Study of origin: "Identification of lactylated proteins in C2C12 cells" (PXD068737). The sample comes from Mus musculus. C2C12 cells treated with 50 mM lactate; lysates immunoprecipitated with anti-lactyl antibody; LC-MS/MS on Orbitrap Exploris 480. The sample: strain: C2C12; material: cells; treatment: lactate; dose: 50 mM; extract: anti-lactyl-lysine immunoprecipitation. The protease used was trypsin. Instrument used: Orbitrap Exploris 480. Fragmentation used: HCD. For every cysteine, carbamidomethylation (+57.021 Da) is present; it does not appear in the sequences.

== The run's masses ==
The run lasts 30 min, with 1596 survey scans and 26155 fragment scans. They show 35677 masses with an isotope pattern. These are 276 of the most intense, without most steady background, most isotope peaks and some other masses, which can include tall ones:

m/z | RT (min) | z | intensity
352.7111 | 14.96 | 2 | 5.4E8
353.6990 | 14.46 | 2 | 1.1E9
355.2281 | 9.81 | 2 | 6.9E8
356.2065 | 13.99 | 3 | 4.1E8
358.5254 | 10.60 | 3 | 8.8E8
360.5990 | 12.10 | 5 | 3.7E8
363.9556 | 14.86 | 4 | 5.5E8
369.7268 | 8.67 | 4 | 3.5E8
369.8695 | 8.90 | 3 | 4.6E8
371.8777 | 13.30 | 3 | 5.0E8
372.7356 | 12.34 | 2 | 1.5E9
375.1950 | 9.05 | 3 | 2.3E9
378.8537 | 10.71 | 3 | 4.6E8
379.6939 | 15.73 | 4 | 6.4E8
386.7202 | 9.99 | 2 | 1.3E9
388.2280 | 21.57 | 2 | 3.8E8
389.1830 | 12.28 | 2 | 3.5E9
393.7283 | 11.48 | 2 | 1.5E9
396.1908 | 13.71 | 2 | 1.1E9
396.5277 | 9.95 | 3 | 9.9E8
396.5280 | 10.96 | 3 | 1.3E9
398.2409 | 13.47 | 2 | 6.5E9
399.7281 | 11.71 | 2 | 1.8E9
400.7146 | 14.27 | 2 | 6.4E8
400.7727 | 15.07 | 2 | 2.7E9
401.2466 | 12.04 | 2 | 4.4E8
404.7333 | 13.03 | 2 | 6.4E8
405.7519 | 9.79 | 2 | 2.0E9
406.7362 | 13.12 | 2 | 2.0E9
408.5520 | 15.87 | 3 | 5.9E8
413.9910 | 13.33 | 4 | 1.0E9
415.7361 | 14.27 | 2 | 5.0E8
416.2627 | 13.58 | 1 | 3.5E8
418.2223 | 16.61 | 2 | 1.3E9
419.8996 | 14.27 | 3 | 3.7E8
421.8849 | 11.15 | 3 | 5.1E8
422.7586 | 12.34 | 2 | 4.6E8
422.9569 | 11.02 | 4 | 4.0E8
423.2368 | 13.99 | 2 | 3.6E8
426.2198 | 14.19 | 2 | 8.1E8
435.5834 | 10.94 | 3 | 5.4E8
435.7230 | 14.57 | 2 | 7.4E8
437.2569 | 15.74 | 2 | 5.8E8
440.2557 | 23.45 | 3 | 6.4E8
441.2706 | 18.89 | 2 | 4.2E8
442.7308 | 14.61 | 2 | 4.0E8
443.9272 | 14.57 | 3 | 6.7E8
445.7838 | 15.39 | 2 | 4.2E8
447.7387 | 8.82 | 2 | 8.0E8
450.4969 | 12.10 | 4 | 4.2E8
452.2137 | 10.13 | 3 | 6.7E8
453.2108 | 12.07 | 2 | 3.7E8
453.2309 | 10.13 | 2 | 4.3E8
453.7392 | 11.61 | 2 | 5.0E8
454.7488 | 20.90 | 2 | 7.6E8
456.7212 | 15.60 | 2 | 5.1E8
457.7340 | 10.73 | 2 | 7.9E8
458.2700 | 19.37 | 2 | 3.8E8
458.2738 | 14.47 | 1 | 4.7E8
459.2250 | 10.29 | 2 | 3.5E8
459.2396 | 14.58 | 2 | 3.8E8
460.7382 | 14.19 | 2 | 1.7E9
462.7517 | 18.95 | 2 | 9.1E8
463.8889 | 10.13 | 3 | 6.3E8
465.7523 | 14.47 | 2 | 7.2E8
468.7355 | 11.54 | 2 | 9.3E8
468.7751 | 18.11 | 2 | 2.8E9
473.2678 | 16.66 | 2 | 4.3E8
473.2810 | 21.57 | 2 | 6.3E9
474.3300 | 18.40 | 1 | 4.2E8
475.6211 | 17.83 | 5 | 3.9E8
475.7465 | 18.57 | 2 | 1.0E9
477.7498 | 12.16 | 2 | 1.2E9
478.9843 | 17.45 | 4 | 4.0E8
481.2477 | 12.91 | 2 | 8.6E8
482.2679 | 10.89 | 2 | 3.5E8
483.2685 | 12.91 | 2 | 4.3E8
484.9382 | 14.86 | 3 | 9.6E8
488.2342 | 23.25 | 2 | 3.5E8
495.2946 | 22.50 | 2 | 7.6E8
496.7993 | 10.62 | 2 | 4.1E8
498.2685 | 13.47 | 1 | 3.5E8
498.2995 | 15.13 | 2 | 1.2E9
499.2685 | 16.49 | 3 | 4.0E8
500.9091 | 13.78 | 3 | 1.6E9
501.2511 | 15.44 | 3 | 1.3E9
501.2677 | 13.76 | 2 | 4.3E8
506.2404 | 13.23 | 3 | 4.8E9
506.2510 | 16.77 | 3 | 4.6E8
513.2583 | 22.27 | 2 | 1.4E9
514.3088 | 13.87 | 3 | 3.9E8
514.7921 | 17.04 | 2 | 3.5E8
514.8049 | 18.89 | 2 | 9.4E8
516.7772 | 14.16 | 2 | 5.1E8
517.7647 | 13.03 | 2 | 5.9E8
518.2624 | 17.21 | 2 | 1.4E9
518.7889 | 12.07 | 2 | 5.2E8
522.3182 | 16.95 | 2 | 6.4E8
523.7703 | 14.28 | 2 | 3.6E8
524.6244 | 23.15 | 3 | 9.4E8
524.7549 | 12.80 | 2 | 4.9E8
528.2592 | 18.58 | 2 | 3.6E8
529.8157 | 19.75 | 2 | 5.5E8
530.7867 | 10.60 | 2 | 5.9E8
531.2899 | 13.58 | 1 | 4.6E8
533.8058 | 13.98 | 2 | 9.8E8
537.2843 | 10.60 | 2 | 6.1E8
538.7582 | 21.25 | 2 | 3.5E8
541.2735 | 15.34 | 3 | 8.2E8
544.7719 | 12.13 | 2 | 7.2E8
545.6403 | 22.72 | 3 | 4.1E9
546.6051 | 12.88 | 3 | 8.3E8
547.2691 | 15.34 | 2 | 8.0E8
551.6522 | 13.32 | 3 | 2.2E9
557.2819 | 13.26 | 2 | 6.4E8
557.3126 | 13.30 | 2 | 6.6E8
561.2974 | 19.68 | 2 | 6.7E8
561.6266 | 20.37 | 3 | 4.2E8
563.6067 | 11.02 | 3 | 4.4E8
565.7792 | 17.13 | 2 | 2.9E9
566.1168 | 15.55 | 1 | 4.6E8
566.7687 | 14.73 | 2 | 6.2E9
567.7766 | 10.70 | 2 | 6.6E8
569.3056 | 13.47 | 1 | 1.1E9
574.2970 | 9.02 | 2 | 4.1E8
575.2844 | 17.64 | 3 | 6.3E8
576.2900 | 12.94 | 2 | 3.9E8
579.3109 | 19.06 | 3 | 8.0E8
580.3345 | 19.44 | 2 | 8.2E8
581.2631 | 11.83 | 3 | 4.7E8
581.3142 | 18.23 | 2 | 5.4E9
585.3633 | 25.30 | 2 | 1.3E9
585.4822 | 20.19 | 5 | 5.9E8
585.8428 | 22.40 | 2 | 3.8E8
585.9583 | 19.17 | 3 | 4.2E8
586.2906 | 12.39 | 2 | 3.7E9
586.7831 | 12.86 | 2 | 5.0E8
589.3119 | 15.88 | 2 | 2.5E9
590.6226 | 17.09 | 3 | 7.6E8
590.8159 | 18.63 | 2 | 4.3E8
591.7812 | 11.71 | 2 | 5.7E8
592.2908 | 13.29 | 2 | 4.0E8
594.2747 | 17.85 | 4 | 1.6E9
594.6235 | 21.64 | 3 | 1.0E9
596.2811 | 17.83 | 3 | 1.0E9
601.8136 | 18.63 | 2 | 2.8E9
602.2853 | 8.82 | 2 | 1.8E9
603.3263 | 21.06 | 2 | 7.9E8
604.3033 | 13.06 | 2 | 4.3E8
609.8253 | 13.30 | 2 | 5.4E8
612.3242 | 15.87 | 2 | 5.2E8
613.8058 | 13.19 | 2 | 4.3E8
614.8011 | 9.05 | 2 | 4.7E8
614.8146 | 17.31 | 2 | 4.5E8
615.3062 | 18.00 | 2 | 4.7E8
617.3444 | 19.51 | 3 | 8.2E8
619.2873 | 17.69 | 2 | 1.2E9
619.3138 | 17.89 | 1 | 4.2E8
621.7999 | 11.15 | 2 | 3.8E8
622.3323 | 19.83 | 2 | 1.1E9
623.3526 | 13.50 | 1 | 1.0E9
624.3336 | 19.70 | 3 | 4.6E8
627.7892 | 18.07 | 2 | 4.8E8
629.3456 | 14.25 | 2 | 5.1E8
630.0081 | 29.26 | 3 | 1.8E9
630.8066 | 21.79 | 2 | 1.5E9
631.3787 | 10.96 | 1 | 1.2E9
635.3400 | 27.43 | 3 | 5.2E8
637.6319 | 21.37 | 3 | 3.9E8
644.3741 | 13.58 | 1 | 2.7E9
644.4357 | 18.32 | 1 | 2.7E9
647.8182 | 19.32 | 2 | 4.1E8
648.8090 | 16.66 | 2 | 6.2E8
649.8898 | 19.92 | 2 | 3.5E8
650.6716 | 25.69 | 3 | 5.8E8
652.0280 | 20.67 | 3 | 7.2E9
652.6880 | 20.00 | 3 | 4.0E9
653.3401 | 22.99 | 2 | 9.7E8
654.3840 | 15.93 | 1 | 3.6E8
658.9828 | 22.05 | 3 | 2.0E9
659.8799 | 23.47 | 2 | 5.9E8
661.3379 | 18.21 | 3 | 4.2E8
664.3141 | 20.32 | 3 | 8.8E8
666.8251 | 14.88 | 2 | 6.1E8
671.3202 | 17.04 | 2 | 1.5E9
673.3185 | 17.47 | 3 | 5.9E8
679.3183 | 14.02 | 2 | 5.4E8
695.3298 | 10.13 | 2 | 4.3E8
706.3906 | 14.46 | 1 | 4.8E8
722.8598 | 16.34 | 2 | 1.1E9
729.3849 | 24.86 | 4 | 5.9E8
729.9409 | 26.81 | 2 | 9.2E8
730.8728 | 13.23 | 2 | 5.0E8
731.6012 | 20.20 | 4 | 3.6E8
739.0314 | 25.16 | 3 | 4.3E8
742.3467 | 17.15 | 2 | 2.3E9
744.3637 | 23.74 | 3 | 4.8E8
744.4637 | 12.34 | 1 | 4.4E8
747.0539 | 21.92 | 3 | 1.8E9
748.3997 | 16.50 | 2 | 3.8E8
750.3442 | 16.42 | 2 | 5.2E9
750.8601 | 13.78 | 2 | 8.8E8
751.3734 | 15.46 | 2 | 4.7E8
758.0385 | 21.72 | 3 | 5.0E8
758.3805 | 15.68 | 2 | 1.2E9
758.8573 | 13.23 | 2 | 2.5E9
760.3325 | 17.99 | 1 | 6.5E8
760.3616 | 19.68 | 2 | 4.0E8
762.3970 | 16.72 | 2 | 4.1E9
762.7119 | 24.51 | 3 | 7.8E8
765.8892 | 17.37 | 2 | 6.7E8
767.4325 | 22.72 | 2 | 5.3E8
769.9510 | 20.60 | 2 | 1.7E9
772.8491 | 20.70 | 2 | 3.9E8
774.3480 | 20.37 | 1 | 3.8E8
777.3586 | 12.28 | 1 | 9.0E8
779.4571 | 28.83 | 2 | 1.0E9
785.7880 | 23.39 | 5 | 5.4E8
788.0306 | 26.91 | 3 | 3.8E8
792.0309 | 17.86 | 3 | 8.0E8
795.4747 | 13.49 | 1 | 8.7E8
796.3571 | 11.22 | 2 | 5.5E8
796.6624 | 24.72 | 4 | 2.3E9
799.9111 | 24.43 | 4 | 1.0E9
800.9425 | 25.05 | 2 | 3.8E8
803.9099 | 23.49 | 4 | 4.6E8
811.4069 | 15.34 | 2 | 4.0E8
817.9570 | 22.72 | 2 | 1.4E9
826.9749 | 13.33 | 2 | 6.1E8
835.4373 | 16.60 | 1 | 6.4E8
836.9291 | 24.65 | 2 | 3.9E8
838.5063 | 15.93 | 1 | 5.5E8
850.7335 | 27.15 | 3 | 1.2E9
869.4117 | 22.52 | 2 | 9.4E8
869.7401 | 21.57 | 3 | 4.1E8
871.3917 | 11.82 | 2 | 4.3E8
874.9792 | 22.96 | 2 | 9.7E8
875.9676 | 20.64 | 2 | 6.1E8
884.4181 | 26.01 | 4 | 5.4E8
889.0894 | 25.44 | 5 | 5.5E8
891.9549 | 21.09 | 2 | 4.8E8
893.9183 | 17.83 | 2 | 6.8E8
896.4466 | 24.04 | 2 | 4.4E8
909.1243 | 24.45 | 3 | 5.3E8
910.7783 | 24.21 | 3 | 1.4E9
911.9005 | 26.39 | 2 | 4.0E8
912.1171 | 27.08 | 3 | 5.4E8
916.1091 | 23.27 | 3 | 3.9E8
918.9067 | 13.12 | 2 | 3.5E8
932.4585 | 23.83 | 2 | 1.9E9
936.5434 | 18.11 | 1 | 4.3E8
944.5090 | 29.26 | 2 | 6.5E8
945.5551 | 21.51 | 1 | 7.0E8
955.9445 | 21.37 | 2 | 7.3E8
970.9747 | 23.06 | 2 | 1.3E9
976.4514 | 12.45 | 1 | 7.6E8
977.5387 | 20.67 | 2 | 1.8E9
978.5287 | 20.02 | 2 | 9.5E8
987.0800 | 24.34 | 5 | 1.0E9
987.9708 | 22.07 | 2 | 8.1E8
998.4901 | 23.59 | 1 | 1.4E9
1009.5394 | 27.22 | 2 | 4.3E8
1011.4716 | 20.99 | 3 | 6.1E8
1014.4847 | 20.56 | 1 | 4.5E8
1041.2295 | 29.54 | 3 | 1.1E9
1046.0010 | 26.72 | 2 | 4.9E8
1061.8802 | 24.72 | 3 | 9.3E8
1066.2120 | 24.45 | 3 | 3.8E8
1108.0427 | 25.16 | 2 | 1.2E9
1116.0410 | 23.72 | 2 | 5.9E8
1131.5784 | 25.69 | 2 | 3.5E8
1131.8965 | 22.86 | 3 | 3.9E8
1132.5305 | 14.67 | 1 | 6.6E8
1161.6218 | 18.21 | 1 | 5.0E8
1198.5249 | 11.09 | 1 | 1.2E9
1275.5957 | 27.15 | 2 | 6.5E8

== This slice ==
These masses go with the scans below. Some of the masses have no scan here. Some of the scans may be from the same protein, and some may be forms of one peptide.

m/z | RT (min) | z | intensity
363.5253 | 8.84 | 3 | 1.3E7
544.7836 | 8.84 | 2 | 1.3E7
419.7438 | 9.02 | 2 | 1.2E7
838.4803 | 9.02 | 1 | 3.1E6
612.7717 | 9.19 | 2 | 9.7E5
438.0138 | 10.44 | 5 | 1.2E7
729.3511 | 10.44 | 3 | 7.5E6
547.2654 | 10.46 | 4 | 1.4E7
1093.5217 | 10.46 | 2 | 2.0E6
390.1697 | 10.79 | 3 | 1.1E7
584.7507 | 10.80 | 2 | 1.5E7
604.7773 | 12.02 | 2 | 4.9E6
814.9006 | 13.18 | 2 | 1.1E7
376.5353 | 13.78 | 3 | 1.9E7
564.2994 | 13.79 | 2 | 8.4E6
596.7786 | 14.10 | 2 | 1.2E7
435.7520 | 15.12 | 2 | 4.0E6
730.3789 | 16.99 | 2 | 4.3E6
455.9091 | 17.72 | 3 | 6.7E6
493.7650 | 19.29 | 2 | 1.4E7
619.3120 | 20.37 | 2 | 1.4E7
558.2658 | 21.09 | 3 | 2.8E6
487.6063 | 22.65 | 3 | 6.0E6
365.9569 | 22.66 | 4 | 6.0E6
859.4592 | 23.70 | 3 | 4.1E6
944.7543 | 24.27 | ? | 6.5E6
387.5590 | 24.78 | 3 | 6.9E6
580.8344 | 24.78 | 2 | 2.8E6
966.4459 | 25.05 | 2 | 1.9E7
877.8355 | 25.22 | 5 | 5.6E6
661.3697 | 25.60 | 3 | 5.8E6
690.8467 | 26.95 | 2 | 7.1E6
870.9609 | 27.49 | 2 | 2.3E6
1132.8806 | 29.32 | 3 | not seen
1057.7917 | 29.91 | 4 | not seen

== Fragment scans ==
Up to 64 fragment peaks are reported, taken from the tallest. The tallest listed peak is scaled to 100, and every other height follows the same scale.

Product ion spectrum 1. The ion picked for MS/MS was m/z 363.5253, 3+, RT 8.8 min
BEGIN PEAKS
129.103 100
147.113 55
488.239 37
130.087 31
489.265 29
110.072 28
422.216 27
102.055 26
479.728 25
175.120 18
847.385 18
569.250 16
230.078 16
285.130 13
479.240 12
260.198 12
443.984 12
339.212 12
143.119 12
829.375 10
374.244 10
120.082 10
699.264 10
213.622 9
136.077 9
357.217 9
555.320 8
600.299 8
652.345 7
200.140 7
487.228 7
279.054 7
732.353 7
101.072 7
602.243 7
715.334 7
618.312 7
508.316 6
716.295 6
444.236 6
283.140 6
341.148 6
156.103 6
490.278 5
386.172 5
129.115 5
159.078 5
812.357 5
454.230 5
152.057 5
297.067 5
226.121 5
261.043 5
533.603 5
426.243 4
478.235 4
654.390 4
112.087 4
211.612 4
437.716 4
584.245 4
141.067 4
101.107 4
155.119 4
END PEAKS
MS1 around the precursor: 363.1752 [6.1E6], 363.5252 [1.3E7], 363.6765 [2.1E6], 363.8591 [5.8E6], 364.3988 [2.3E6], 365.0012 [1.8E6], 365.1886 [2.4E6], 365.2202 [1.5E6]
Interpreted peaks: y1 +K = 147.113, y2 +I = 260.198, y3 +N = 374.244, y4 +D = 489.265, y5 +E = 618.312, y6 +N = 732.353, y7 +D = 847.385, y8++ +K = 488.239, b3 +IKD = 357.217, b5 +NE = 600.299, b6 +D = 715.334, b7 +N = 829.375, y1-H2O = 129.103, y1-NH3 = 130.087, y8-H2O++ = 479.240, y8-NH3++ = 479.728, b4-NH3 = 454.230, b7-NH3 = 812.357, imm. K = 101.107, imm. E = 102.055
Sequence: IKDNEDNIK
Confidence: near certain

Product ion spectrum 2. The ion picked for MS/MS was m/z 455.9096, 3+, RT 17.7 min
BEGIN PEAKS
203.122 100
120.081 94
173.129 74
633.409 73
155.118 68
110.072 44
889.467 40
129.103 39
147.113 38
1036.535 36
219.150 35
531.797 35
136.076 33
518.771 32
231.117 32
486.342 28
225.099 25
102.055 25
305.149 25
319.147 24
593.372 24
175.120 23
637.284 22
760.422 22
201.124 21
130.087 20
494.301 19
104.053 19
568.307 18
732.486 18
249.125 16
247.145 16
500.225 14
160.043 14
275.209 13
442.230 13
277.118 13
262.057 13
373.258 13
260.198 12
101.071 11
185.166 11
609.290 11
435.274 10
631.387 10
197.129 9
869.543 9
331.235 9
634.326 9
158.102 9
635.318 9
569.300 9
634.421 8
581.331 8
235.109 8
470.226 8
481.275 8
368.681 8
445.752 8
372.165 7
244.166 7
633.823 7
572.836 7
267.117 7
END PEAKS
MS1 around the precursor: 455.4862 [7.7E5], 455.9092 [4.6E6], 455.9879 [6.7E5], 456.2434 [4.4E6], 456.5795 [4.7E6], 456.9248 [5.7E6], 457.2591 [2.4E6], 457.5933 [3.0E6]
Interpreted peaks: y1 +K = 147.113, y2 +K = 275.209, y6 = 760.422, y7 +E = 889.467, y8 +F = 1036.535, y8++ = 518.771, y9++ +V = 568.307, y10++ +M = 633.823, b2 +VM = 231.117, y1-H2O = 129.103, y1-NH3 = 130.087, a2 = 203.122, imm. E = 102.055, imm. M = 104.053, imm. F = 120.081, y10++ isotope = 634.326
Sequence: VMVFEENLEKK
Confidence: near certain

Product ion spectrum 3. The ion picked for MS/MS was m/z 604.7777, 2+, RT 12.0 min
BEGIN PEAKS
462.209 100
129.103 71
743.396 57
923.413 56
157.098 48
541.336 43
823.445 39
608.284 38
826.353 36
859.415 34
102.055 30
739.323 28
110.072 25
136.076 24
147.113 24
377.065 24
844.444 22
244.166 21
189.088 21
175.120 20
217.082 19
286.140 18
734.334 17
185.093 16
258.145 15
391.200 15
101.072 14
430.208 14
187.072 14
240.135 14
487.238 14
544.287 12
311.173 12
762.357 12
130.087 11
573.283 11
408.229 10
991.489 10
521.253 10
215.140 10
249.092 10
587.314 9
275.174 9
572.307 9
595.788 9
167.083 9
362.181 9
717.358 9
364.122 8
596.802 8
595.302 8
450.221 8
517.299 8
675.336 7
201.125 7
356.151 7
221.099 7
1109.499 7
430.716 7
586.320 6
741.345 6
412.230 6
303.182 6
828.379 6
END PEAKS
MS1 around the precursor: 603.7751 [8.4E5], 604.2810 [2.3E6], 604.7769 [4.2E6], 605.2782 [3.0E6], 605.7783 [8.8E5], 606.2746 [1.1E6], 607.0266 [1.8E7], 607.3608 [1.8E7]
Interpreted peaks: y1 +R = 175.120, y2 +Q = 303.182, y3 +M[+15.9949] = 450.221, y4 +A = 521.253, y5 +S = 608.284, y6 +M = 739.323, y7 +S = 826.353, y8 +P = 923.413, y8++ = 462.209, b2 +VG = 157.098, b3 +E = 286.140, y5-CH4SO = 544.287, y7-CH4SO = 762.357, y8-CH4SO = 859.415, y8-CH4SO++ = 430.208, a2 = 129.103, a3 = 258.145, imm. Q = 101.072, imm. E = 102.055
Sequence: VGEPSMSAM[+15.9949]QR
Confidence: near certain

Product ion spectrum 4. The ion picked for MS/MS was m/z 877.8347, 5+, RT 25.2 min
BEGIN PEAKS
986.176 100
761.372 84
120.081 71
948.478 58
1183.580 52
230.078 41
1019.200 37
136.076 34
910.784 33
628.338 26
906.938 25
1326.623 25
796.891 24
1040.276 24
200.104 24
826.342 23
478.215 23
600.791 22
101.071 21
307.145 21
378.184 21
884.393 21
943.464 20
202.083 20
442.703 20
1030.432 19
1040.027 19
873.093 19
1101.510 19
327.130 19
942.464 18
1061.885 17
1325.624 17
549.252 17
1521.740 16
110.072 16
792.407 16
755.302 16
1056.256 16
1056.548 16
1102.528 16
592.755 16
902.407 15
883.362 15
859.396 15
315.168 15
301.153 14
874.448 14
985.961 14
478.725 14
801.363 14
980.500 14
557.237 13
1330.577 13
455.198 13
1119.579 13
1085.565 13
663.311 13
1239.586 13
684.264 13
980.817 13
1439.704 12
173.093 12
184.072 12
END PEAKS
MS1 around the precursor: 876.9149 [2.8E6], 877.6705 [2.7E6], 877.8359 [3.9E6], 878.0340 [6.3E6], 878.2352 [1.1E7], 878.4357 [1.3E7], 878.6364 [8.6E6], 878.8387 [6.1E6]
Interpreted peaks: y2 +CK = 307.145, y3 +A = 378.184, y9++ = 549.252, y11 +LD = 1325.624, y11++ = 663.311, y13 +PV = 1521.740, y13++ = 761.372, y14++ +A = 796.891, y16++ +GY = 906.938, y17++ +A = 942.464, y18++ +S = 985.961, y22++ = 1183.580, y24+++ +NH = 873.093, y25+++ +L = 910.784, y26+++ +I = 948.478, y27+++ +I = 986.176, y28+++ +V = 1019.200, y29+++ +Q = 1061.885, y30+++ +A = 1085.565, b2 +ND = 230.078, b3 +P = 327.130, b6 +PME = 684.264, b7 +A = 755.302, b8 +A = 826.342, b9 +G = 883.362, b10 +F = 1030.432, b13 +TAQ = 1330.577, a2 = 202.083, int. TA = 173.093, int. AQ = 200.104, int. TAQ = 301.153, int. PPME = 455.198, int. PMEAAG = 557.237, imm. Q = 101.071, imm. H = 110.072, imm. F = 120.081, imm. Y = 136.076, y11 isotope = 1326.623
Sequence: NDPPMEAAGFTAQVIILNHPGQISAGYAPVLDCHTAHIACK
Confidence: very likely

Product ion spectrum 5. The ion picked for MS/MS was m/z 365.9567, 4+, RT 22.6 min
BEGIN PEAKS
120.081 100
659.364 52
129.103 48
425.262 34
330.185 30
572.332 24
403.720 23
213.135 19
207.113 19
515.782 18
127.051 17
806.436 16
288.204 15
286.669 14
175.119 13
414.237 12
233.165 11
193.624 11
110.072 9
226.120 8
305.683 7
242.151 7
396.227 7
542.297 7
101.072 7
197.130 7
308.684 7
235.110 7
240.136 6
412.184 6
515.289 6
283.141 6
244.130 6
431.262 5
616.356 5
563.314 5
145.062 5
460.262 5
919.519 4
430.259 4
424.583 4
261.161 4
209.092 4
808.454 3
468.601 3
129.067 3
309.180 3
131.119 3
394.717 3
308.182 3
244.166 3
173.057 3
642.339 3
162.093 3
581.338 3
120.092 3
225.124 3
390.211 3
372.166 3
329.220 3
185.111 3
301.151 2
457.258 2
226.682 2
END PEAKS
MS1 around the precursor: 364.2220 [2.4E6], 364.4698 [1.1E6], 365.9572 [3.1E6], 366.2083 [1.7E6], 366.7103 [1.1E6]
Interpreted peaks: y1 +R = 175.119, y2 +L = 288.204, y3 +H = 425.262, y3++ = 213.135, y4 +F = 572.332, y4++ = 286.669, y5 +S = 659.364, y5++ = 330.185, y6 +F = 806.436, y6++ = 403.720, y7 +L = 919.519, y7++ = 460.262, y10+++ +KLQ = 430.259, y11+++ +D = 468.601, b2 +GD = 173.057, b3 +K = 301.151, b4 +L = 414.237, b5 +Q = 542.297, y5-NH3 = 642.339, y6-H2O++ = 394.717, y8-H2O++ = 515.289, y8-NH3++ = 515.782, b3-H2O = 283.141, b4-H2O = 396.227, a2 = 145.062, int. FS-CO = 207.113, int. LF-CO = 233.165, int. FS = 235.110, int. LQ = 242.151, int. DK = 244.130, int. LF = 261.161, int. SFH = 372.166, imm. Q = 101.072, imm. H = 110.072, imm. F = 120.081
Sequence: GDKLQLFSFHLR
Confidence: near certain

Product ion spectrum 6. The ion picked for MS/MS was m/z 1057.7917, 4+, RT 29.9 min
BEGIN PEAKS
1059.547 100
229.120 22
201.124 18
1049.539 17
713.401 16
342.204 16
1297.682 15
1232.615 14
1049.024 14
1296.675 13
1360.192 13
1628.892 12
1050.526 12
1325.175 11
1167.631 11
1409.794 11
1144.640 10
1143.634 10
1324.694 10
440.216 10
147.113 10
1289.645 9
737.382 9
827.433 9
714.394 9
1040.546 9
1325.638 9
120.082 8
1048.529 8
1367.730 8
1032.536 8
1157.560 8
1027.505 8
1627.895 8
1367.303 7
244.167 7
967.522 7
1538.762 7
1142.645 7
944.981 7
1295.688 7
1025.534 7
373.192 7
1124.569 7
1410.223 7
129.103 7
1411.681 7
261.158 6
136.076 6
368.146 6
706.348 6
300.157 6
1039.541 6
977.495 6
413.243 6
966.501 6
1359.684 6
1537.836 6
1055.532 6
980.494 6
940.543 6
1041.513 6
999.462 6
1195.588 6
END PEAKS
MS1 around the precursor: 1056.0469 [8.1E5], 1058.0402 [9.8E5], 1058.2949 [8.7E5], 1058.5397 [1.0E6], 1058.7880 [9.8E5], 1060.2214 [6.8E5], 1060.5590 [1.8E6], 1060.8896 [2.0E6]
Interpreted peaks: y1 +K = 147.113, y2 +N = 261.158, y6 = 713.401, y7 +N = 827.433, y9 +DL = 1055.532, y25++ = 1359.684, b2 +DL = 229.120, b3 +I = 342.204, b4 +A = 413.243, b14 = 1411.681, y1-H2O = 129.103, y5-NH3++ = 300.157, a2 = 201.124, y25++ isotope = 1360.192
Sequence: DLIADSNPMVVANAVAALSEISESHPNSNLLDLNPQNINK
Confidence: very likely

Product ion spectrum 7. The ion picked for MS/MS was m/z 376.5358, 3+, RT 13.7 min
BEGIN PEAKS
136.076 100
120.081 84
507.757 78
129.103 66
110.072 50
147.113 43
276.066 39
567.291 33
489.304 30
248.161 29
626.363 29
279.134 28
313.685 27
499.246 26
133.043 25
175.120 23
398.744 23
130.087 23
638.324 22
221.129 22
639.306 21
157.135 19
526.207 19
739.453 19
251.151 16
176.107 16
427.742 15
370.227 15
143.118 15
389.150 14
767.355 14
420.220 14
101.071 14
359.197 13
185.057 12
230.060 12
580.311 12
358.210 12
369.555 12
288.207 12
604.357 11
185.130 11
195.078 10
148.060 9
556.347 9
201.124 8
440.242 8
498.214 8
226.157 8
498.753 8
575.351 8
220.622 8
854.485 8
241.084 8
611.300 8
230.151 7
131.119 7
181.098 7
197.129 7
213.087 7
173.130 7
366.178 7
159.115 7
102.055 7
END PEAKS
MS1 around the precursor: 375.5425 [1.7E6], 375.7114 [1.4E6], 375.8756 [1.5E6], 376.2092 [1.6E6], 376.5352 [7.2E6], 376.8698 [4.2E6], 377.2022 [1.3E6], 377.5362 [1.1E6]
Interpreted peaks: y1 +K = 147.113, y2 +T = 248.161, y4 +LQ = 489.304, y5 +H = 626.363, y5++ = 313.685, y6 +L = 739.453, y6++ = 370.227, y7++ +D = 427.742, y8++ +C = 507.757, b3 +ICD = 389.150, y1-H2O = 129.103, y1-NH3 = 130.087, y2-H2O = 230.151, y3-H2O = 358.210, y3-NH3 = 359.197, y8-H2O++ = 498.753, y8-NH3++ = 499.246, int. DLH = 366.178, int. CDLH = 526.207, imm. Q = 101.071, imm. H = 110.072, imm. C(cam) = 133.043
Sequence: ICDLHLQTK
Confidence: near certain

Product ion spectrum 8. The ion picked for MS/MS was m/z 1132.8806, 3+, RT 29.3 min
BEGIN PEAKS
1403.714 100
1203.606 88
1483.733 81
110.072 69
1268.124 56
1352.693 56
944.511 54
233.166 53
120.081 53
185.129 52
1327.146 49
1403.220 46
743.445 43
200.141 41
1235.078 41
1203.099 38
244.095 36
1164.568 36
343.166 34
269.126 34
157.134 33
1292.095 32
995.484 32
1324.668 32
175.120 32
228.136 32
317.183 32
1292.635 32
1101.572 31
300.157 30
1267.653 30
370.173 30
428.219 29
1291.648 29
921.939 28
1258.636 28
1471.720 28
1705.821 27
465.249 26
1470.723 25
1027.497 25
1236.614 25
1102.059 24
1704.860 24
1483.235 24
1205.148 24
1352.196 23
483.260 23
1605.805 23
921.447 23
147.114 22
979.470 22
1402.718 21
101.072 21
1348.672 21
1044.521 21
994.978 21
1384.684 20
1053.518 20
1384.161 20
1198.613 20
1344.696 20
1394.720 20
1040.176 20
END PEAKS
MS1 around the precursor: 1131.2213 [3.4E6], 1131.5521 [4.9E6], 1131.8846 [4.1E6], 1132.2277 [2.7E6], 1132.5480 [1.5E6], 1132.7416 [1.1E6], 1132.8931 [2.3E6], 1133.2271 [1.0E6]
Interpreted peaks: y1 +K = 147.114, y9 = 1027.497, y10 +H = 1164.568, y12 +AI = 1348.672, y15 +GSL = 1605.805, y22++ = 1235.078, y24++ +AL = 1327.146, a2 = 233.166, imm. H = 110.072, imm. F = 120.081
Sequence: FIPGN[+0.9840]TIALSDYFGMYGSLAIHEYSSVSEVK
Confidence: toss-up
Other possibilities: FIPGNTIALSDYFGMYGSLAIHEYSSVSEVK as its M+1 isotope (long shot)
A deamidated peptide is hard to tell from a heavier isotope of the unmodified one.

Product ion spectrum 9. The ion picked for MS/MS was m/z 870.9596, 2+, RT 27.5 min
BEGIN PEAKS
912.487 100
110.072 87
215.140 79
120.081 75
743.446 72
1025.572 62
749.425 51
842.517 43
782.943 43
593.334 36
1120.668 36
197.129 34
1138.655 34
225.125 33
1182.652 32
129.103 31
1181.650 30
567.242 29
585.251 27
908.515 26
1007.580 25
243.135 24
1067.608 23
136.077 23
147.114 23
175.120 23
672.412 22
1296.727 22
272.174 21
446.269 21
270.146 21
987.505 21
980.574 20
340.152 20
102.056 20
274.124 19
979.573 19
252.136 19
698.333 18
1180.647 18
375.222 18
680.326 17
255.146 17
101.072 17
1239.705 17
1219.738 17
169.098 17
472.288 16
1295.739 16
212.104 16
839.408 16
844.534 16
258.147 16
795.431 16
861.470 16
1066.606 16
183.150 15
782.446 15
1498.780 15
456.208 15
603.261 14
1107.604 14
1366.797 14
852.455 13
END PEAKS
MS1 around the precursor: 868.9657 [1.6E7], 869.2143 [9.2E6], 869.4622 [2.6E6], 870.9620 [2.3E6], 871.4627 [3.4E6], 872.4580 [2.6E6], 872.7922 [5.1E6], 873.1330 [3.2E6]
Interpreted peaks: y1 +K = 147.114, y3 +VE = 375.222, y4 +A = 446.269, y5 +F = 593.334, y7 +GV = 749.425, y8 +Y = 912.487, y9 +I = 1025.572, y10 +L = 1138.655, y11 +T = 1239.705, y12 +G = 1296.727, y14 +DS = 1498.780, b2 +EL = 243.135, b6 = 603.261, y1-H2O = 129.103, y2-H2O = 258.147, b2-H2O = 225.125, b3-H2O = 340.152, b6-H2O = 585.251, b7-H2O = 698.333, a1 = 102.056, a2 = 215.140, imm. F = 120.081, imm. Y = 136.077
Sequence: ELDSGTLIYGVFAVEK
Confidence: near certain

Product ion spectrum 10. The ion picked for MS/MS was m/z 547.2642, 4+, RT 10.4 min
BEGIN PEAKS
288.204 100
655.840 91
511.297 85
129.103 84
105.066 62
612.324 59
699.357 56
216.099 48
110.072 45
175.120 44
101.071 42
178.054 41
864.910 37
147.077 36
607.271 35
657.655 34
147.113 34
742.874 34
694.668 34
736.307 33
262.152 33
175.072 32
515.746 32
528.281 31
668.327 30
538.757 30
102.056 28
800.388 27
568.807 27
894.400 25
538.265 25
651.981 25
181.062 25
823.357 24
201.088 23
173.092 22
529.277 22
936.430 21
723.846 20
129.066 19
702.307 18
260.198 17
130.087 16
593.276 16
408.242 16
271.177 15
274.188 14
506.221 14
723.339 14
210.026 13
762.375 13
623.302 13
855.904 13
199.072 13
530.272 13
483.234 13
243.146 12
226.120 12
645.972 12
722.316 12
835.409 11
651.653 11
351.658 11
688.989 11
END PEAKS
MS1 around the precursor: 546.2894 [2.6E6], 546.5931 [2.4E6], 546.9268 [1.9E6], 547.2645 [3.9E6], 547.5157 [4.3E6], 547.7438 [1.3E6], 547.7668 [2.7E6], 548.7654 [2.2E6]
Interpreted peaks: y1 +K = 147.113, y2 +L = 260.198, y8++ = 511.297, y9++ +D = 568.807, y10++ +S = 612.324, y11++ +S = 655.840, y12++ +S = 699.357, y13++ +S = 742.874, y14++ +D = 800.388, y15++ +E = 864.910, y17+++ +NK = 657.655, b2 +SQ = 216.099, b6 = 702.307, b6++ = 351.658, y1-H2O = 129.103, y1-NH3 = 130.087, y15-H2O++ = 855.904, b2-NH3 = 199.072, imm. Q = 101.071, imm. E = 102.056, imm. H = 110.072
Sequence: SQNKEDSSSSDERPIEHLK
Confidence: near certain

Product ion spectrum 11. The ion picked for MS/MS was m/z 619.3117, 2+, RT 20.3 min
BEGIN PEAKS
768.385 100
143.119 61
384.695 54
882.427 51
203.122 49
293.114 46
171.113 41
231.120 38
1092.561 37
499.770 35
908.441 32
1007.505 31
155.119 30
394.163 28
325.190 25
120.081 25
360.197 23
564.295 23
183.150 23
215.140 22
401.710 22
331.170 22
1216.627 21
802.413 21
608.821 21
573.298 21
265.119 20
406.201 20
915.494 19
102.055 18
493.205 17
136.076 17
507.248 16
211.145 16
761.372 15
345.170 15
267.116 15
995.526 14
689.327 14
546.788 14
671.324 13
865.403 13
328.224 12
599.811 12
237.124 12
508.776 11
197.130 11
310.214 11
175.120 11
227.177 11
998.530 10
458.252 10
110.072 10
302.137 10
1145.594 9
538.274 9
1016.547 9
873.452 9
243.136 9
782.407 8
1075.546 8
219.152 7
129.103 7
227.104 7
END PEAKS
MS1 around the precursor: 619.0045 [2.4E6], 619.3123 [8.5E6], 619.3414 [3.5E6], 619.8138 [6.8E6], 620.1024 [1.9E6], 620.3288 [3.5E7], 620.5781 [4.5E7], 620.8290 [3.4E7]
Against scan 2, the neutral mass is about 128.10 Da lighter. The peaks in common include scan 2's b2. Moved by the same mass: scan 2's y7 to 761.372 (y6 here), y8 to 908.441 (y7 here).
Interpreted peaks: y6 = 761.372, y7 +F = 908.441, y8 +V = 1007.505, b2 +VM = 231.120, y1-H2O = 129.103, a2 = 203.122, imm. E = 102.055, imm. F = 120.081
Sequence: VMVFEENLEK
Confidence: very likely

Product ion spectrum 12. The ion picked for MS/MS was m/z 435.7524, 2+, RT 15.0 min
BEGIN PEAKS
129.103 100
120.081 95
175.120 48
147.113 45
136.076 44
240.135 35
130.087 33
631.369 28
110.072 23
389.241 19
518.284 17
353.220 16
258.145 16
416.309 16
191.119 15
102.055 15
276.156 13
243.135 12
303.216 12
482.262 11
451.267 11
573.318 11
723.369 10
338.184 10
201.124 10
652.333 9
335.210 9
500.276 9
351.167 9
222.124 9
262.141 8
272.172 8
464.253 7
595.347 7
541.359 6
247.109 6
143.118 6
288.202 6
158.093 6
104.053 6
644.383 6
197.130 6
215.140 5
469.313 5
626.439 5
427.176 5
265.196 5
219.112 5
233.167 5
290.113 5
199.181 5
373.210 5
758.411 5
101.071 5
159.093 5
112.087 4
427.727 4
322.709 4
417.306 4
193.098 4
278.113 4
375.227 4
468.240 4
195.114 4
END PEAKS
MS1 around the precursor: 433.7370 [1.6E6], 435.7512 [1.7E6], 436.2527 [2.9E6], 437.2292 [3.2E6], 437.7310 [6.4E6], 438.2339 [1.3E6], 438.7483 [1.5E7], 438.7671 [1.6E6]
Interpreted peaks: y1 +K = 147.113, y2 +E = 276.156, y3 +L = 389.241, y4 +E = 518.284, y5 +L = 631.369, b2 +[-17.0265]-QK = 240.135, b3 +L = 353.220, b4 +E = 482.262, b5 +L = 595.347, y1-H2O = 129.103, y1-NH3 = 130.087, y2-H2O = 258.145, y4-H2O = 500.276, b2-H2O = 222.124, b3-H2O = 335.210, b4-H2O = 464.253, imm. Q = 101.071, imm. E = 102.055
Sequence: [-17.0265]-QKLELEK
Confidence: near certain

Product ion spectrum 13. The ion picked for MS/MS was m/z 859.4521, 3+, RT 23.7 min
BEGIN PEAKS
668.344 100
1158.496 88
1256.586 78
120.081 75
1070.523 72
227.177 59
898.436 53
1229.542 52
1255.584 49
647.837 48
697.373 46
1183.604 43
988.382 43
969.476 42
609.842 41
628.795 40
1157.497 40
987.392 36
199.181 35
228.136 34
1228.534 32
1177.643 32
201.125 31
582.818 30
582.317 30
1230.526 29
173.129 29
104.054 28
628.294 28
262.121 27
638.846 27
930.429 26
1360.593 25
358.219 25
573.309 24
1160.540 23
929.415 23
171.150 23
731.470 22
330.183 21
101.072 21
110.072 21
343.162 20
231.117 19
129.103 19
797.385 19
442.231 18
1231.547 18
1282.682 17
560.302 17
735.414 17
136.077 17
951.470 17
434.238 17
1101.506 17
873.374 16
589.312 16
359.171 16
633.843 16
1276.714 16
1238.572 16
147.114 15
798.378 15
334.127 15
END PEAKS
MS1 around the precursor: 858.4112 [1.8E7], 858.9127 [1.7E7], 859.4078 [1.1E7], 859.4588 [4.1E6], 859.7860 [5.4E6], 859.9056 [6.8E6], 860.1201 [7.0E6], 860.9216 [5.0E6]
Interpreted peaks: y1 +K = 147.114, y5 = 668.344, y6 +E = 797.385, y7 +T = 898.436, y8 +A = 969.476, y9 +T = 1070.523, y10 +L = 1183.604, y11 +V = 1282.682, b3 +GAV = 228.136, b7 = 735.414, b11++ = 582.317, b12++ +M = 647.837, b13++ +V = 697.373, y1-H2O = 129.103, y8-H2O = 951.470, b6-H2O = 589.312, b11-H2O++ = 573.309, a2 = 101.072, int. PFN = 359.171, imm. M = 104.054, imm. H = 110.072, imm. F = 120.081, imm. Y = 136.077, b11++ isotope = 582.818
Sequence: GAVLHEKPMTVMVLTATEPFNYK
Confidence: near certain
Probable second peptide in the scan: LLMMAGIDDCYTSAR, charge 2, m/z 858.90; its peaks: b2 = 227.177, b3 = 358.219, y4 = 434.238, y8 = 987.392, y10 = 1157.497, y11 = 1228.534

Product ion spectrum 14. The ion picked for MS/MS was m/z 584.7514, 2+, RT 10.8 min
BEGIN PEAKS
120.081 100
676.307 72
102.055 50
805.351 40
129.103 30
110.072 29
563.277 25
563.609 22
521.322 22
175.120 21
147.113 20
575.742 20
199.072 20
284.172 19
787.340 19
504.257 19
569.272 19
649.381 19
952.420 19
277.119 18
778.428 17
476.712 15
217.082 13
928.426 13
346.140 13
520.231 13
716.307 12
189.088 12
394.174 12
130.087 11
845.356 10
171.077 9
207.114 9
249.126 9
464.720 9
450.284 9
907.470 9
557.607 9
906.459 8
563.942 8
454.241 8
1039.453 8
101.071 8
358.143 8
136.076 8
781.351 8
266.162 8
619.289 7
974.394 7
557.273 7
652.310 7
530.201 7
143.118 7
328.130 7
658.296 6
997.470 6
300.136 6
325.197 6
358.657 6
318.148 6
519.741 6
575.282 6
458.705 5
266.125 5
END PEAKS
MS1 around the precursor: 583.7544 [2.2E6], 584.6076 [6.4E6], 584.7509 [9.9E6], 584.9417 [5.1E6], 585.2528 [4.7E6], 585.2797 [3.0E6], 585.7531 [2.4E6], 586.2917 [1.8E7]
Interpreted peaks: y1 +K = 147.113, y2 +H = 284.172, y4 +GY = 504.257, y5 +D = 619.289, y6 +G = 676.307, y7 +E = 805.351, y8 +F = 952.420, y8++ = 476.712, y9 +S = 1039.453, y9++ = 520.231, b2 +ES = 217.082, y1-H2O = 129.103, y1-NH3 = 130.087, y2-H2O = 266.162, y6-H2O = 658.296, y7-H2O = 787.340, y7-H2O++ = 394.174, b2-H2O = 199.072, b3-H2O = 346.140, a1 = 102.055, a2 = 189.088, prec-H2O++ = 575.742, int. FE-CO = 249.126, int. FE = 277.119, imm. H = 110.072, imm. F = 120.081, imm. Y = 136.076
Sequence: ESFEGDGYHK
Confidence: near certain
Probable second peptide in the scan: RPAEDM[+15.9949]EEEQAFKR, charge 3, m/z 584.61; its peaks: y1 = 175.120, b3 = 325.197, y3 = 450.284, b4 = 454.241, y4 = 521.322, b5 = 569.272, y5 = 649.381, b6 = 716.307, y6 = 778.428, y7 = 907.470, b8 = 974.394

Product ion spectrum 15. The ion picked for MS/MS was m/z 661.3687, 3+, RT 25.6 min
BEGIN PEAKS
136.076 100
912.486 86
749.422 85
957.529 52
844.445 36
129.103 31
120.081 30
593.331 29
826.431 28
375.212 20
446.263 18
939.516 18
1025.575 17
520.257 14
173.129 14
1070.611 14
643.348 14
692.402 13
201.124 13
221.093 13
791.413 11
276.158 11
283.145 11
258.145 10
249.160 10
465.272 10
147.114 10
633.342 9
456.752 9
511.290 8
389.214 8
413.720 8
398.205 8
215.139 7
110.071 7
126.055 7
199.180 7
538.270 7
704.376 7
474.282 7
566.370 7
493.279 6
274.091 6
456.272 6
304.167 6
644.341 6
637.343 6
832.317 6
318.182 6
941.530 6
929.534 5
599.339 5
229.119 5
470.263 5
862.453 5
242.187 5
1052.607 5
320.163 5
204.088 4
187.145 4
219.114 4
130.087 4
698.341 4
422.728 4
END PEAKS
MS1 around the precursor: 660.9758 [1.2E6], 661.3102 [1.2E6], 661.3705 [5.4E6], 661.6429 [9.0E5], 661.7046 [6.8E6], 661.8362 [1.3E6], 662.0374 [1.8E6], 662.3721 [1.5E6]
Compared with scan 9, the neutral mass is about 241.18 Da heavier. The peaks in common include scan 9's y1, y4, y5, y7, y8 and y9. Shifted by that mass: that scan's b6 to 844.445 (b8 here).
Interpreted peaks: y1 +K = 147.114, y2 +E = 276.158, y4 +AV = 446.263, y5 +F = 593.331, y6 +V = 692.402, y7 +G = 749.422, y7++ = 375.212, y8 +Y = 912.486, y8++ = 456.752, y9 +I = 1025.575, b2 +IK = 242.187, b5 +ELD = 599.339, b8 +SGT = 844.445, b8++ = 422.728, b9 +L = 957.529, b10 +I = 1070.611, y1-H2O = 129.103, y1-NH3 = 130.087, y2-H2O = 258.145, y16-NH3++ = 862.453, b8-H2O = 826.431, b8-H2O++ = 413.720, b9-H2O = 939.516, b9-H2O++ = 470.263, b10-H2O = 1052.607, b12-NH3++ = 637.343, a9 = 929.534, int. TL-CO = 187.145, int. LD-CO = 201.124, int. TL = 215.139, int. FA = 219.114, int. YG = 221.093, int. LD = 229.119, int. GVF = 304.167, int. VFA = 318.182, int. YGV = 320.163, imm. F = 120.081, imm. Y = 136.076
Sequence: IKELDSGTLIYGVFAVEK
Confidence: near certain

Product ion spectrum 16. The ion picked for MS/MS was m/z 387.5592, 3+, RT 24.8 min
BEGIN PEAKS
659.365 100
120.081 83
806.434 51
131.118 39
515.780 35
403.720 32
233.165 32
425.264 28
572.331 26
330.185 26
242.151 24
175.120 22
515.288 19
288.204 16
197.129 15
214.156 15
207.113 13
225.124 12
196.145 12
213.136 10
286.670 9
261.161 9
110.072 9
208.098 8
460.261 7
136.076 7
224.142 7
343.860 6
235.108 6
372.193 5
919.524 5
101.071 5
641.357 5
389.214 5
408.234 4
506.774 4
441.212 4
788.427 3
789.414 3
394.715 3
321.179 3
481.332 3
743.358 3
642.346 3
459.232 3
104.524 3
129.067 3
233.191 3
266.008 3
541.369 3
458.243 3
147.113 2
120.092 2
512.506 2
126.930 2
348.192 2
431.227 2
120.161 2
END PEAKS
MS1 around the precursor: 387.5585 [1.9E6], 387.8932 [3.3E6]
Compared with scan 5, this peptide measures about 300.14 Da lighter. Shared peaks include that scan's y4, y4++, y5, y5++, y6, y6++, y7 and y7++. Moved by the same mass: scan 5's b5 to 242.151 (b2 here).
Interpreted peaks: y1 +R = 175.120, y2 +L = 288.204, y3 +H = 425.264, y3++ = 213.136, y4 +F = 572.331, y4++ = 286.670, y5 +S = 659.365, y5++ = 330.185, y6 +F = 806.434, y6++ = 403.720, y7 +L = 919.524, y7++ = 460.261, b2 +LQ = 242.151, y3-NH3 = 408.234, y5-H2O = 641.357, y5-H2O++ = 321.179, y6-H2O = 788.427, y6-NH3 = 789.414, y6-H2O++ = 394.715, y8-H2O++ = 515.288, y8-NH3++ = 515.780, b2-H2O = 224.142, b2-NH3 = 225.124, a2 = 214.156, int. FS-CO = 207.113, int. LF-CO = 233.165, int. FS = 235.108, int. LF = 261.161, int. LFS = 348.192, imm. Q = 101.071, imm. H = 110.072, imm. F = 120.081
Sequence: LQLFSFHLR
Confidence: near certain

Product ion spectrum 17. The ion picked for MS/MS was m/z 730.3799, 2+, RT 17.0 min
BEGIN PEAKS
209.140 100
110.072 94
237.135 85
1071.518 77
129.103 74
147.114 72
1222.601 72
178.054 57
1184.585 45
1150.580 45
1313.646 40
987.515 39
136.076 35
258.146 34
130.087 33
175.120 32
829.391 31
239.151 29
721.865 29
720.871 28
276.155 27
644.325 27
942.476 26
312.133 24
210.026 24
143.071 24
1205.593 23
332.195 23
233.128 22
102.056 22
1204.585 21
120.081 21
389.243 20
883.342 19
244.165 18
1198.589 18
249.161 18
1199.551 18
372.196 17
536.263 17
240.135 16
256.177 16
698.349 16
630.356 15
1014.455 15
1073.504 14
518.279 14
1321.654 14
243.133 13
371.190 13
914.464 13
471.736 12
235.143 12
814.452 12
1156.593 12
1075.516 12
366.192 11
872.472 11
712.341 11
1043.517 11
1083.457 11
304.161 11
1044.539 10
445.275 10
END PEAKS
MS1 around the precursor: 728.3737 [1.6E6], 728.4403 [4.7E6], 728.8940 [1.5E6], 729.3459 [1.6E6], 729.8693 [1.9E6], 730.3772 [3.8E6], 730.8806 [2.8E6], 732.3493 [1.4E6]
Interpreted peaks: y1 +K = 147.114, y2 +E = 276.155, y3 +L = 389.243, y4 +E = 518.279, y10 = 1204.585, b2 +VR = 256.177, b6 = 698.349, b7 +M = 829.391, b8 +I = 942.476, b8++ = 471.736, b9 +E = 1071.518, b9++ = 536.263, b11 +LE = 1313.646, y1-H2O = 129.103, y1-NH3 = 130.087, y2-H2O = 258.146, b2-NH3 = 239.151, a9 = 1043.517, prec-NH3++ = 721.865, imm. E = 102.056, y10 isotope = 1205.593
Sequence: VRPSEEMIELEK
Confidence: near certain

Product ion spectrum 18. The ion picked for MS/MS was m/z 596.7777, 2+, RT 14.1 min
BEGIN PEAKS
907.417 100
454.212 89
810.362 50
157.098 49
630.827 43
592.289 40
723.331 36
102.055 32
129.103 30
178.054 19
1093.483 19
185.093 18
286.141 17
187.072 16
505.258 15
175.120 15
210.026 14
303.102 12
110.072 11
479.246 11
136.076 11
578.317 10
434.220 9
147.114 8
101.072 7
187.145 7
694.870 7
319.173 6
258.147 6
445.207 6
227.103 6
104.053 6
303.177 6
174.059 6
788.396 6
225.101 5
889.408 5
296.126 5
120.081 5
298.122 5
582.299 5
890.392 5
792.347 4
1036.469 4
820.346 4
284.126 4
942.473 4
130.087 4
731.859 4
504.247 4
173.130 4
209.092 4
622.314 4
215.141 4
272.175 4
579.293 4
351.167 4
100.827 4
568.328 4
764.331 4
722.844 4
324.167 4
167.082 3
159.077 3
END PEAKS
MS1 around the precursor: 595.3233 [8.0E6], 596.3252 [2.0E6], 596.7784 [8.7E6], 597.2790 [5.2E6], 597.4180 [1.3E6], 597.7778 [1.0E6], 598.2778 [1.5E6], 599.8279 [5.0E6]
Compared with scan 3, this peptide measures about 16.00 Da lighter. Recurring here: that scan's b2, b3, y1 and y2. Moved by the same mass: that scan's y3 to 434.220, y4 to 505.258, y5 to 592.289, y6 to 723.331, y7 to 810.362.
Interpreted peaks: y1 +R = 175.120, y2 +Q = 303.177, y3 +M = 434.220, y4 +A = 505.258, y5 +S = 592.289, y6 +M = 723.331, y7 +S = 810.362, y8 +P = 907.417, y8++ = 454.212, y9 +E = 1036.469, y10 +G = 1093.483, b2 +VG = 157.098, b3 +E = 286.141, y7-H2O = 792.347, y8-H2O = 889.408, y8-H2O++ = 445.207, a2 = 129.103, a3 = 258.147, int. SA = 159.077, int. PS-H2O = 167.082, int. PS = 185.093, int. GE = 187.072, int. EP-H2O = 209.092, int. EP = 227.103, int. GEP = 284.126, imm. Q = 101.072, imm. E = 102.055, imm. M = 104.053
Sequence: VGEPSMSAMQR
Confidence: near certain

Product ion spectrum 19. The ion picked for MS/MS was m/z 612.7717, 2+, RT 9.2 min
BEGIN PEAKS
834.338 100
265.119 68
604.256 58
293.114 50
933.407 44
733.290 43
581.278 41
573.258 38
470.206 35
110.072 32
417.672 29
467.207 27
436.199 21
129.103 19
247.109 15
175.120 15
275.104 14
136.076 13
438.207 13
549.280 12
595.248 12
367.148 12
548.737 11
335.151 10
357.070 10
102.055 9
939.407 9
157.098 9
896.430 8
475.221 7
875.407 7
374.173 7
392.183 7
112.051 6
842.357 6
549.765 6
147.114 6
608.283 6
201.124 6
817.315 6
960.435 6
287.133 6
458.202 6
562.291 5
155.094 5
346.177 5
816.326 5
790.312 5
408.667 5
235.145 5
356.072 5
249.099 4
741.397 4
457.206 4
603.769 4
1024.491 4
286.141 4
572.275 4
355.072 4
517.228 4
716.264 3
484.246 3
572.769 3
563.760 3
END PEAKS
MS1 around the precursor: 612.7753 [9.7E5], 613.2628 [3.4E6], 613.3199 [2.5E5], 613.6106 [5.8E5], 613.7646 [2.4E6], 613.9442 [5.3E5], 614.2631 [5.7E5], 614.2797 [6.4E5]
Compared with scan 3, this peptide measures about 15.99 Da heavier. Recurring here: that scan's b2, b3, y1 and y5. Moved by the same mass, divided by the ion's charge: that scan's y7 to 842.357, y8 to 939.407, y8++ to 470.206.
Interpreted peaks: y1 +R = 175.120, y5 = 608.283, y7 +SM[+15.9949] = 842.357, y8 +P = 939.407, y8++ = 470.206, b2 +VG = 157.098, b3 +E = 286.141, y8-CH4SO = 875.407, y8-CH4SO++ = 438.207, a2 = 129.103, prec-H2O++ = 603.769, prec-NH3++ = 604.256, imm. E = 102.055
Sequence: VGEPSM[+15.9949]SAM[+15.9949]QR
Confidence: near certain

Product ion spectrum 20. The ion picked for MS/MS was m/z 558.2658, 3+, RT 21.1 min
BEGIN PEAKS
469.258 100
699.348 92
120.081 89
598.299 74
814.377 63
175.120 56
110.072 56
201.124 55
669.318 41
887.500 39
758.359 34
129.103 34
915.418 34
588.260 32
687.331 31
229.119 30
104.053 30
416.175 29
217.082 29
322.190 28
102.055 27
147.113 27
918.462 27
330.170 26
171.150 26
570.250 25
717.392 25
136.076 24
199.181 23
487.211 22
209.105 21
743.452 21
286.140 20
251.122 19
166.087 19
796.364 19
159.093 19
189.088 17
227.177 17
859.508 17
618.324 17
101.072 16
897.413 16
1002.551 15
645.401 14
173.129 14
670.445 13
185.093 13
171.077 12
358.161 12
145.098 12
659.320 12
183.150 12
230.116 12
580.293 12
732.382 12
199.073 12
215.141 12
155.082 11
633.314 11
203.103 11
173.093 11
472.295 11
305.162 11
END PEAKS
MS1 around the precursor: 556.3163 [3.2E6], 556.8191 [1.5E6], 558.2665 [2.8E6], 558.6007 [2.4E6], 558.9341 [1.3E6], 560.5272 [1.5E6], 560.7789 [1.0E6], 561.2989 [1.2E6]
Interpreted peaks: y1 +R = 175.120, y2 +F = 322.190, y3 +F = 469.258, y4 +E = 598.299, y5 +T = 699.348, y6 +D = 814.377, y7 +T = 915.418, b3 +MFH = 416.175, b4 +A = 487.211, b5 +T = 588.260, b6 +V = 687.331, b7 +A = 758.359, y2-NH3 = 305.162, y4-H2O = 580.293, y6-H2O = 796.364, y7-H2O = 897.413, b5-H2O = 570.250, b6-H2O = 669.318, a2 = 251.122, int. AT-CO = 145.098, int. AT-H2O = 155.082, int. AT = 173.093, int. TV-CO = 173.129, int. TD-CO = 189.088, int. TD-H2O = 199.073, int. TV = 201.124, int. HA = 209.105, int. TD = 217.082, imm. E = 102.055, imm. M = 104.053, imm. H = 110.072, imm. F = 120.081
Sequence: MFHATVATDTEFFR
Confidence: near certain

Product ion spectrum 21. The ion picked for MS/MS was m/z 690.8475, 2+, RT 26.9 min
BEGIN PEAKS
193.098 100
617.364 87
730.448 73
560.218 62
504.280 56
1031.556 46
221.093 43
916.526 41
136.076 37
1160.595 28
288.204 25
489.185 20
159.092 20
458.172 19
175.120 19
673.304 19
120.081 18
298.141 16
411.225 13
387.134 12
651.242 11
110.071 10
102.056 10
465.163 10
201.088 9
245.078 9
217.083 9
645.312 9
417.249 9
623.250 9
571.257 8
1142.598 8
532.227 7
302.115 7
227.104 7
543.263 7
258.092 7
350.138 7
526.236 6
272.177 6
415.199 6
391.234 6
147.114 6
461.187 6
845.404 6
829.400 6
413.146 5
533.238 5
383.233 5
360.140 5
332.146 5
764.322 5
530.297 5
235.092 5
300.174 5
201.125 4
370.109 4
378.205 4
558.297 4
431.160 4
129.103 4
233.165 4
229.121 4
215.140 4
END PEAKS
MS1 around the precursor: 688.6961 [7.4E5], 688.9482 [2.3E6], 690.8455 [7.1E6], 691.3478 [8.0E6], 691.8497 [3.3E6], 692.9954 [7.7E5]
Interpreted peaks: y1 +R = 175.120, y2 +I = 288.204, y3 +E = 417.249, y4 +S = 504.280, y5 +L = 617.364, y6 +L = 730.448, y7 +W = 916.526, y8 +D = 1031.556, y9 +E = 1160.595, b2 +GY = 221.093, b3 +E = 350.138, b4 +D = 465.163, b5 +W = 651.242, b6 +L = 764.322, y9-H2O = 1142.598, a2 = 193.098, a5 = 623.250, int. LS = 201.125, int. SE = 217.083, int. ED = 245.078, int. WL-CO = 272.177, int. WL = 300.174, int. DW = 302.115, int. EDW-H2O = 413.146, int. DWL = 415.199, int. EDW = 431.160, imm. E = 102.056, imm. Y = 136.076, imm. W = 159.092
Sequence: GYEDWLLSEIR
Confidence: near certain

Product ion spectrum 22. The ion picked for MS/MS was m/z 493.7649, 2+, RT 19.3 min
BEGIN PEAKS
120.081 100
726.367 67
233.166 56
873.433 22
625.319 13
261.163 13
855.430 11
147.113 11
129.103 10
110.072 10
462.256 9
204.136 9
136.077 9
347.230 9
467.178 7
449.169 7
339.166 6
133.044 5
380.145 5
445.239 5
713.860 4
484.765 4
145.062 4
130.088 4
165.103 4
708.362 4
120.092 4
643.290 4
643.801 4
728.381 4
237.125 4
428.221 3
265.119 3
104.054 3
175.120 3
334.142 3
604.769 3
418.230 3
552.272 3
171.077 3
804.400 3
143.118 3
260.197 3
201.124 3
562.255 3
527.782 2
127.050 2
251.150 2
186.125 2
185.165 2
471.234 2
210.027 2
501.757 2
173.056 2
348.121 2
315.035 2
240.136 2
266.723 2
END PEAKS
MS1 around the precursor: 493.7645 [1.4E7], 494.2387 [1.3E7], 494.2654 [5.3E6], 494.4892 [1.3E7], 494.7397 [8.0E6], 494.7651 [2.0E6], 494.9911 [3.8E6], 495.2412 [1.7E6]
Interpreted peaks: y1 +K = 147.113, y2 +I = 260.197, y3 +S = 347.230, y4 +D = 462.256, y5 +Y = 625.319, y6 +T = 726.367, y7 +F = 873.433, b2 +LF = 261.163, y1-H2O = 129.103, y1-NH3 = 130.088, y6-H2O = 708.362, y7-H2O = 855.430, y7-H2O++ = 428.221, a2 = 233.166, int. SI = 201.124, int. TY-CO = 237.125, int. TY = 265.119, int. TYD = 380.145, int. TYDS = 467.178, imm. F = 120.081, imm. Y = 136.077
Sequence: LFTYDSIK
Confidence: near certain

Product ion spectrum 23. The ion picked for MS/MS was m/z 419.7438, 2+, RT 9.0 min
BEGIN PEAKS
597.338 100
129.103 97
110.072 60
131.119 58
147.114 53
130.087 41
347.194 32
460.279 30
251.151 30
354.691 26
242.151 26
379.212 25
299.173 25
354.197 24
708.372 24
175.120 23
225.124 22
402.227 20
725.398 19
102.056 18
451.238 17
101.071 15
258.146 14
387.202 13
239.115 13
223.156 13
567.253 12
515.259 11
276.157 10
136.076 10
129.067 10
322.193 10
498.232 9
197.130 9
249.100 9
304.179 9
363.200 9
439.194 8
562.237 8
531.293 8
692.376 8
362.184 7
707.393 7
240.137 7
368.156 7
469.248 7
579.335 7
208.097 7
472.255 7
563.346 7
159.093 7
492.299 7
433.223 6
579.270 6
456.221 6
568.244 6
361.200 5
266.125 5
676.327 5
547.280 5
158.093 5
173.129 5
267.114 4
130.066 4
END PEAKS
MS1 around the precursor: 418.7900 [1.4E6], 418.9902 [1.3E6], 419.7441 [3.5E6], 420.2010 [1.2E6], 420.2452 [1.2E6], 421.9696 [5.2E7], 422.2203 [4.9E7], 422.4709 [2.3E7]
Interpreted peaks: y1 +K = 147.114, y2 +E = 276.157, y3 +A = 347.194, y4 +L = 460.279, y5 +H = 597.338, y5++ = 299.173, y6 +Q = 725.398, y6++ = 363.200, b2 +LQ = 242.151, b3 +H = 379.212, b4 +L = 492.299, b6 +AE = 692.376, y1-H2O = 129.103, y1-NH3 = 130.087, y2-H2O = 258.146, y6-H2O = 707.393, y6-NH3 = 708.372, y6-H2O++ = 354.197, y6-NH3++ = 354.691, b2-NH3 = 225.124, b3-H2O = 361.200, b3-NH3 = 362.184, int. HL-CO = 223.156, int. HL = 251.151, int. QH = 266.125, imm. Q = 101.071, imm. E = 102.056, imm. H = 110.072
Sequence: LQHLAEK
Confidence: near certain

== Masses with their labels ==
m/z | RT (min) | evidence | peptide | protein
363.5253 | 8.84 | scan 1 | IKDNEDNIK | Ifi202
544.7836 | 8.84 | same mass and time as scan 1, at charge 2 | IKDNEDNIK | Ifi202
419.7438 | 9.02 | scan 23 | LQHLAEK | Actn3
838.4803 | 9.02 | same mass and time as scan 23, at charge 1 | LQHLAEK | Actn3
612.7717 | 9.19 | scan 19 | VGEPSM[+15.9949]SAM[+15.9949]QR | Actn3
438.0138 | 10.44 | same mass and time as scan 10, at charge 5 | SQNKEDSSSSDERPIEHLK | a variant or close relative of Ifi202
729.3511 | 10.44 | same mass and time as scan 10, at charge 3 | SQNKEDSSSSDERPIEHLK | a variant or close relative of Ifi202
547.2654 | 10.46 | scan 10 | SQNKEDSSSSDERPIEHLK | a variant or close relative of Ifi202
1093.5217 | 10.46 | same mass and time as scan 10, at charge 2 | SQNKEDSSSSDERPIEHLK | a variant or close relative of Ifi202
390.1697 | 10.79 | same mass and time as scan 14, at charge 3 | ESFEGDGYHK | Ifi202
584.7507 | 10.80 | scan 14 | ESFEGDGYHK | Ifi202
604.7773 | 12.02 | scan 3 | VGEPSMSAM[+15.9949]QR | Actn3
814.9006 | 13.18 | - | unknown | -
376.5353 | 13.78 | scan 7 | ICDLHLQTK | Ifi202
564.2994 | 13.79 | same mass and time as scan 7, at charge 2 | ICDLHLQTK | Ifi202
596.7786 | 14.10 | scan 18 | VGEPSMSAMQR | Actn3
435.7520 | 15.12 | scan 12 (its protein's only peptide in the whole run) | [-17.0265]-QKLELEK | Alpk3 (or a close relative) (rests on one peptide)
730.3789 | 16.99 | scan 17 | VRPSEEMIELEK | Pakap
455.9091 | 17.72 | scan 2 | VMVFEENLEKK | Ifi202
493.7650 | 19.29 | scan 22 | LFTYDSIK | Ifi202
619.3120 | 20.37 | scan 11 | VMVFEENLEK | Ifi202
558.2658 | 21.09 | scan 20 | MFHATVATDTEFFR | Ifi202
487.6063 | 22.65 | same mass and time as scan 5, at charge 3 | GDKLQLFSFHLR | Ifi202
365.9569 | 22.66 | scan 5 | GDKLQLFSFHLR | Ifi202
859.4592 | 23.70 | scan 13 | GAVLHEKPMTVMVLTATEPFNYK | Ifi202
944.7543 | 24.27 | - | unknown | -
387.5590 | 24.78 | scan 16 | LQLFSFHLR | Ifi202
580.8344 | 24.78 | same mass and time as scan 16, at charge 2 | LQLFSFHLR | Ifi202
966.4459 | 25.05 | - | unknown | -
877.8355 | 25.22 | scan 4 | NDPPMEAAGFTAQVIILNHPGQISAGYAPVLDCHTAHIACK | -
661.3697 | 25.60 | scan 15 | IKELDSGTLIYGVFAVEK | Ifi202
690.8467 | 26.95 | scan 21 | GYEDWLLSEIR | Actn3
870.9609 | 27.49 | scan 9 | ELDSGTLIYGVFAVEK | Ifi202
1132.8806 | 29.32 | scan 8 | FIPGN[+0.9840]TIALSDYFGMYGSLAIHEYSSVSEVK (uncertain) | Ifi202, if the peptide is right
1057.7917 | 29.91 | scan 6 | DLIADSNPMVVANAVAALSEISESHPNSNLLDLNPQNINK | Ap2b1

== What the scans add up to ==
- Scans 1, 2, 5, 7, 9, 10, 11, 13, 14, 15, 16, 20 and 22: 13 peptides of Interferon-activable protein 202 (Ifi202, Q9R002) or of its close relatives. Scan 8 may belong here too.
- Scans 3, 18, 19, 21 and 23: 3 peptides of Alpha-actinin-3 (Actn3, O88990). These scans cover residues 314-324, 390-400 and 405-411 of its 900 residues.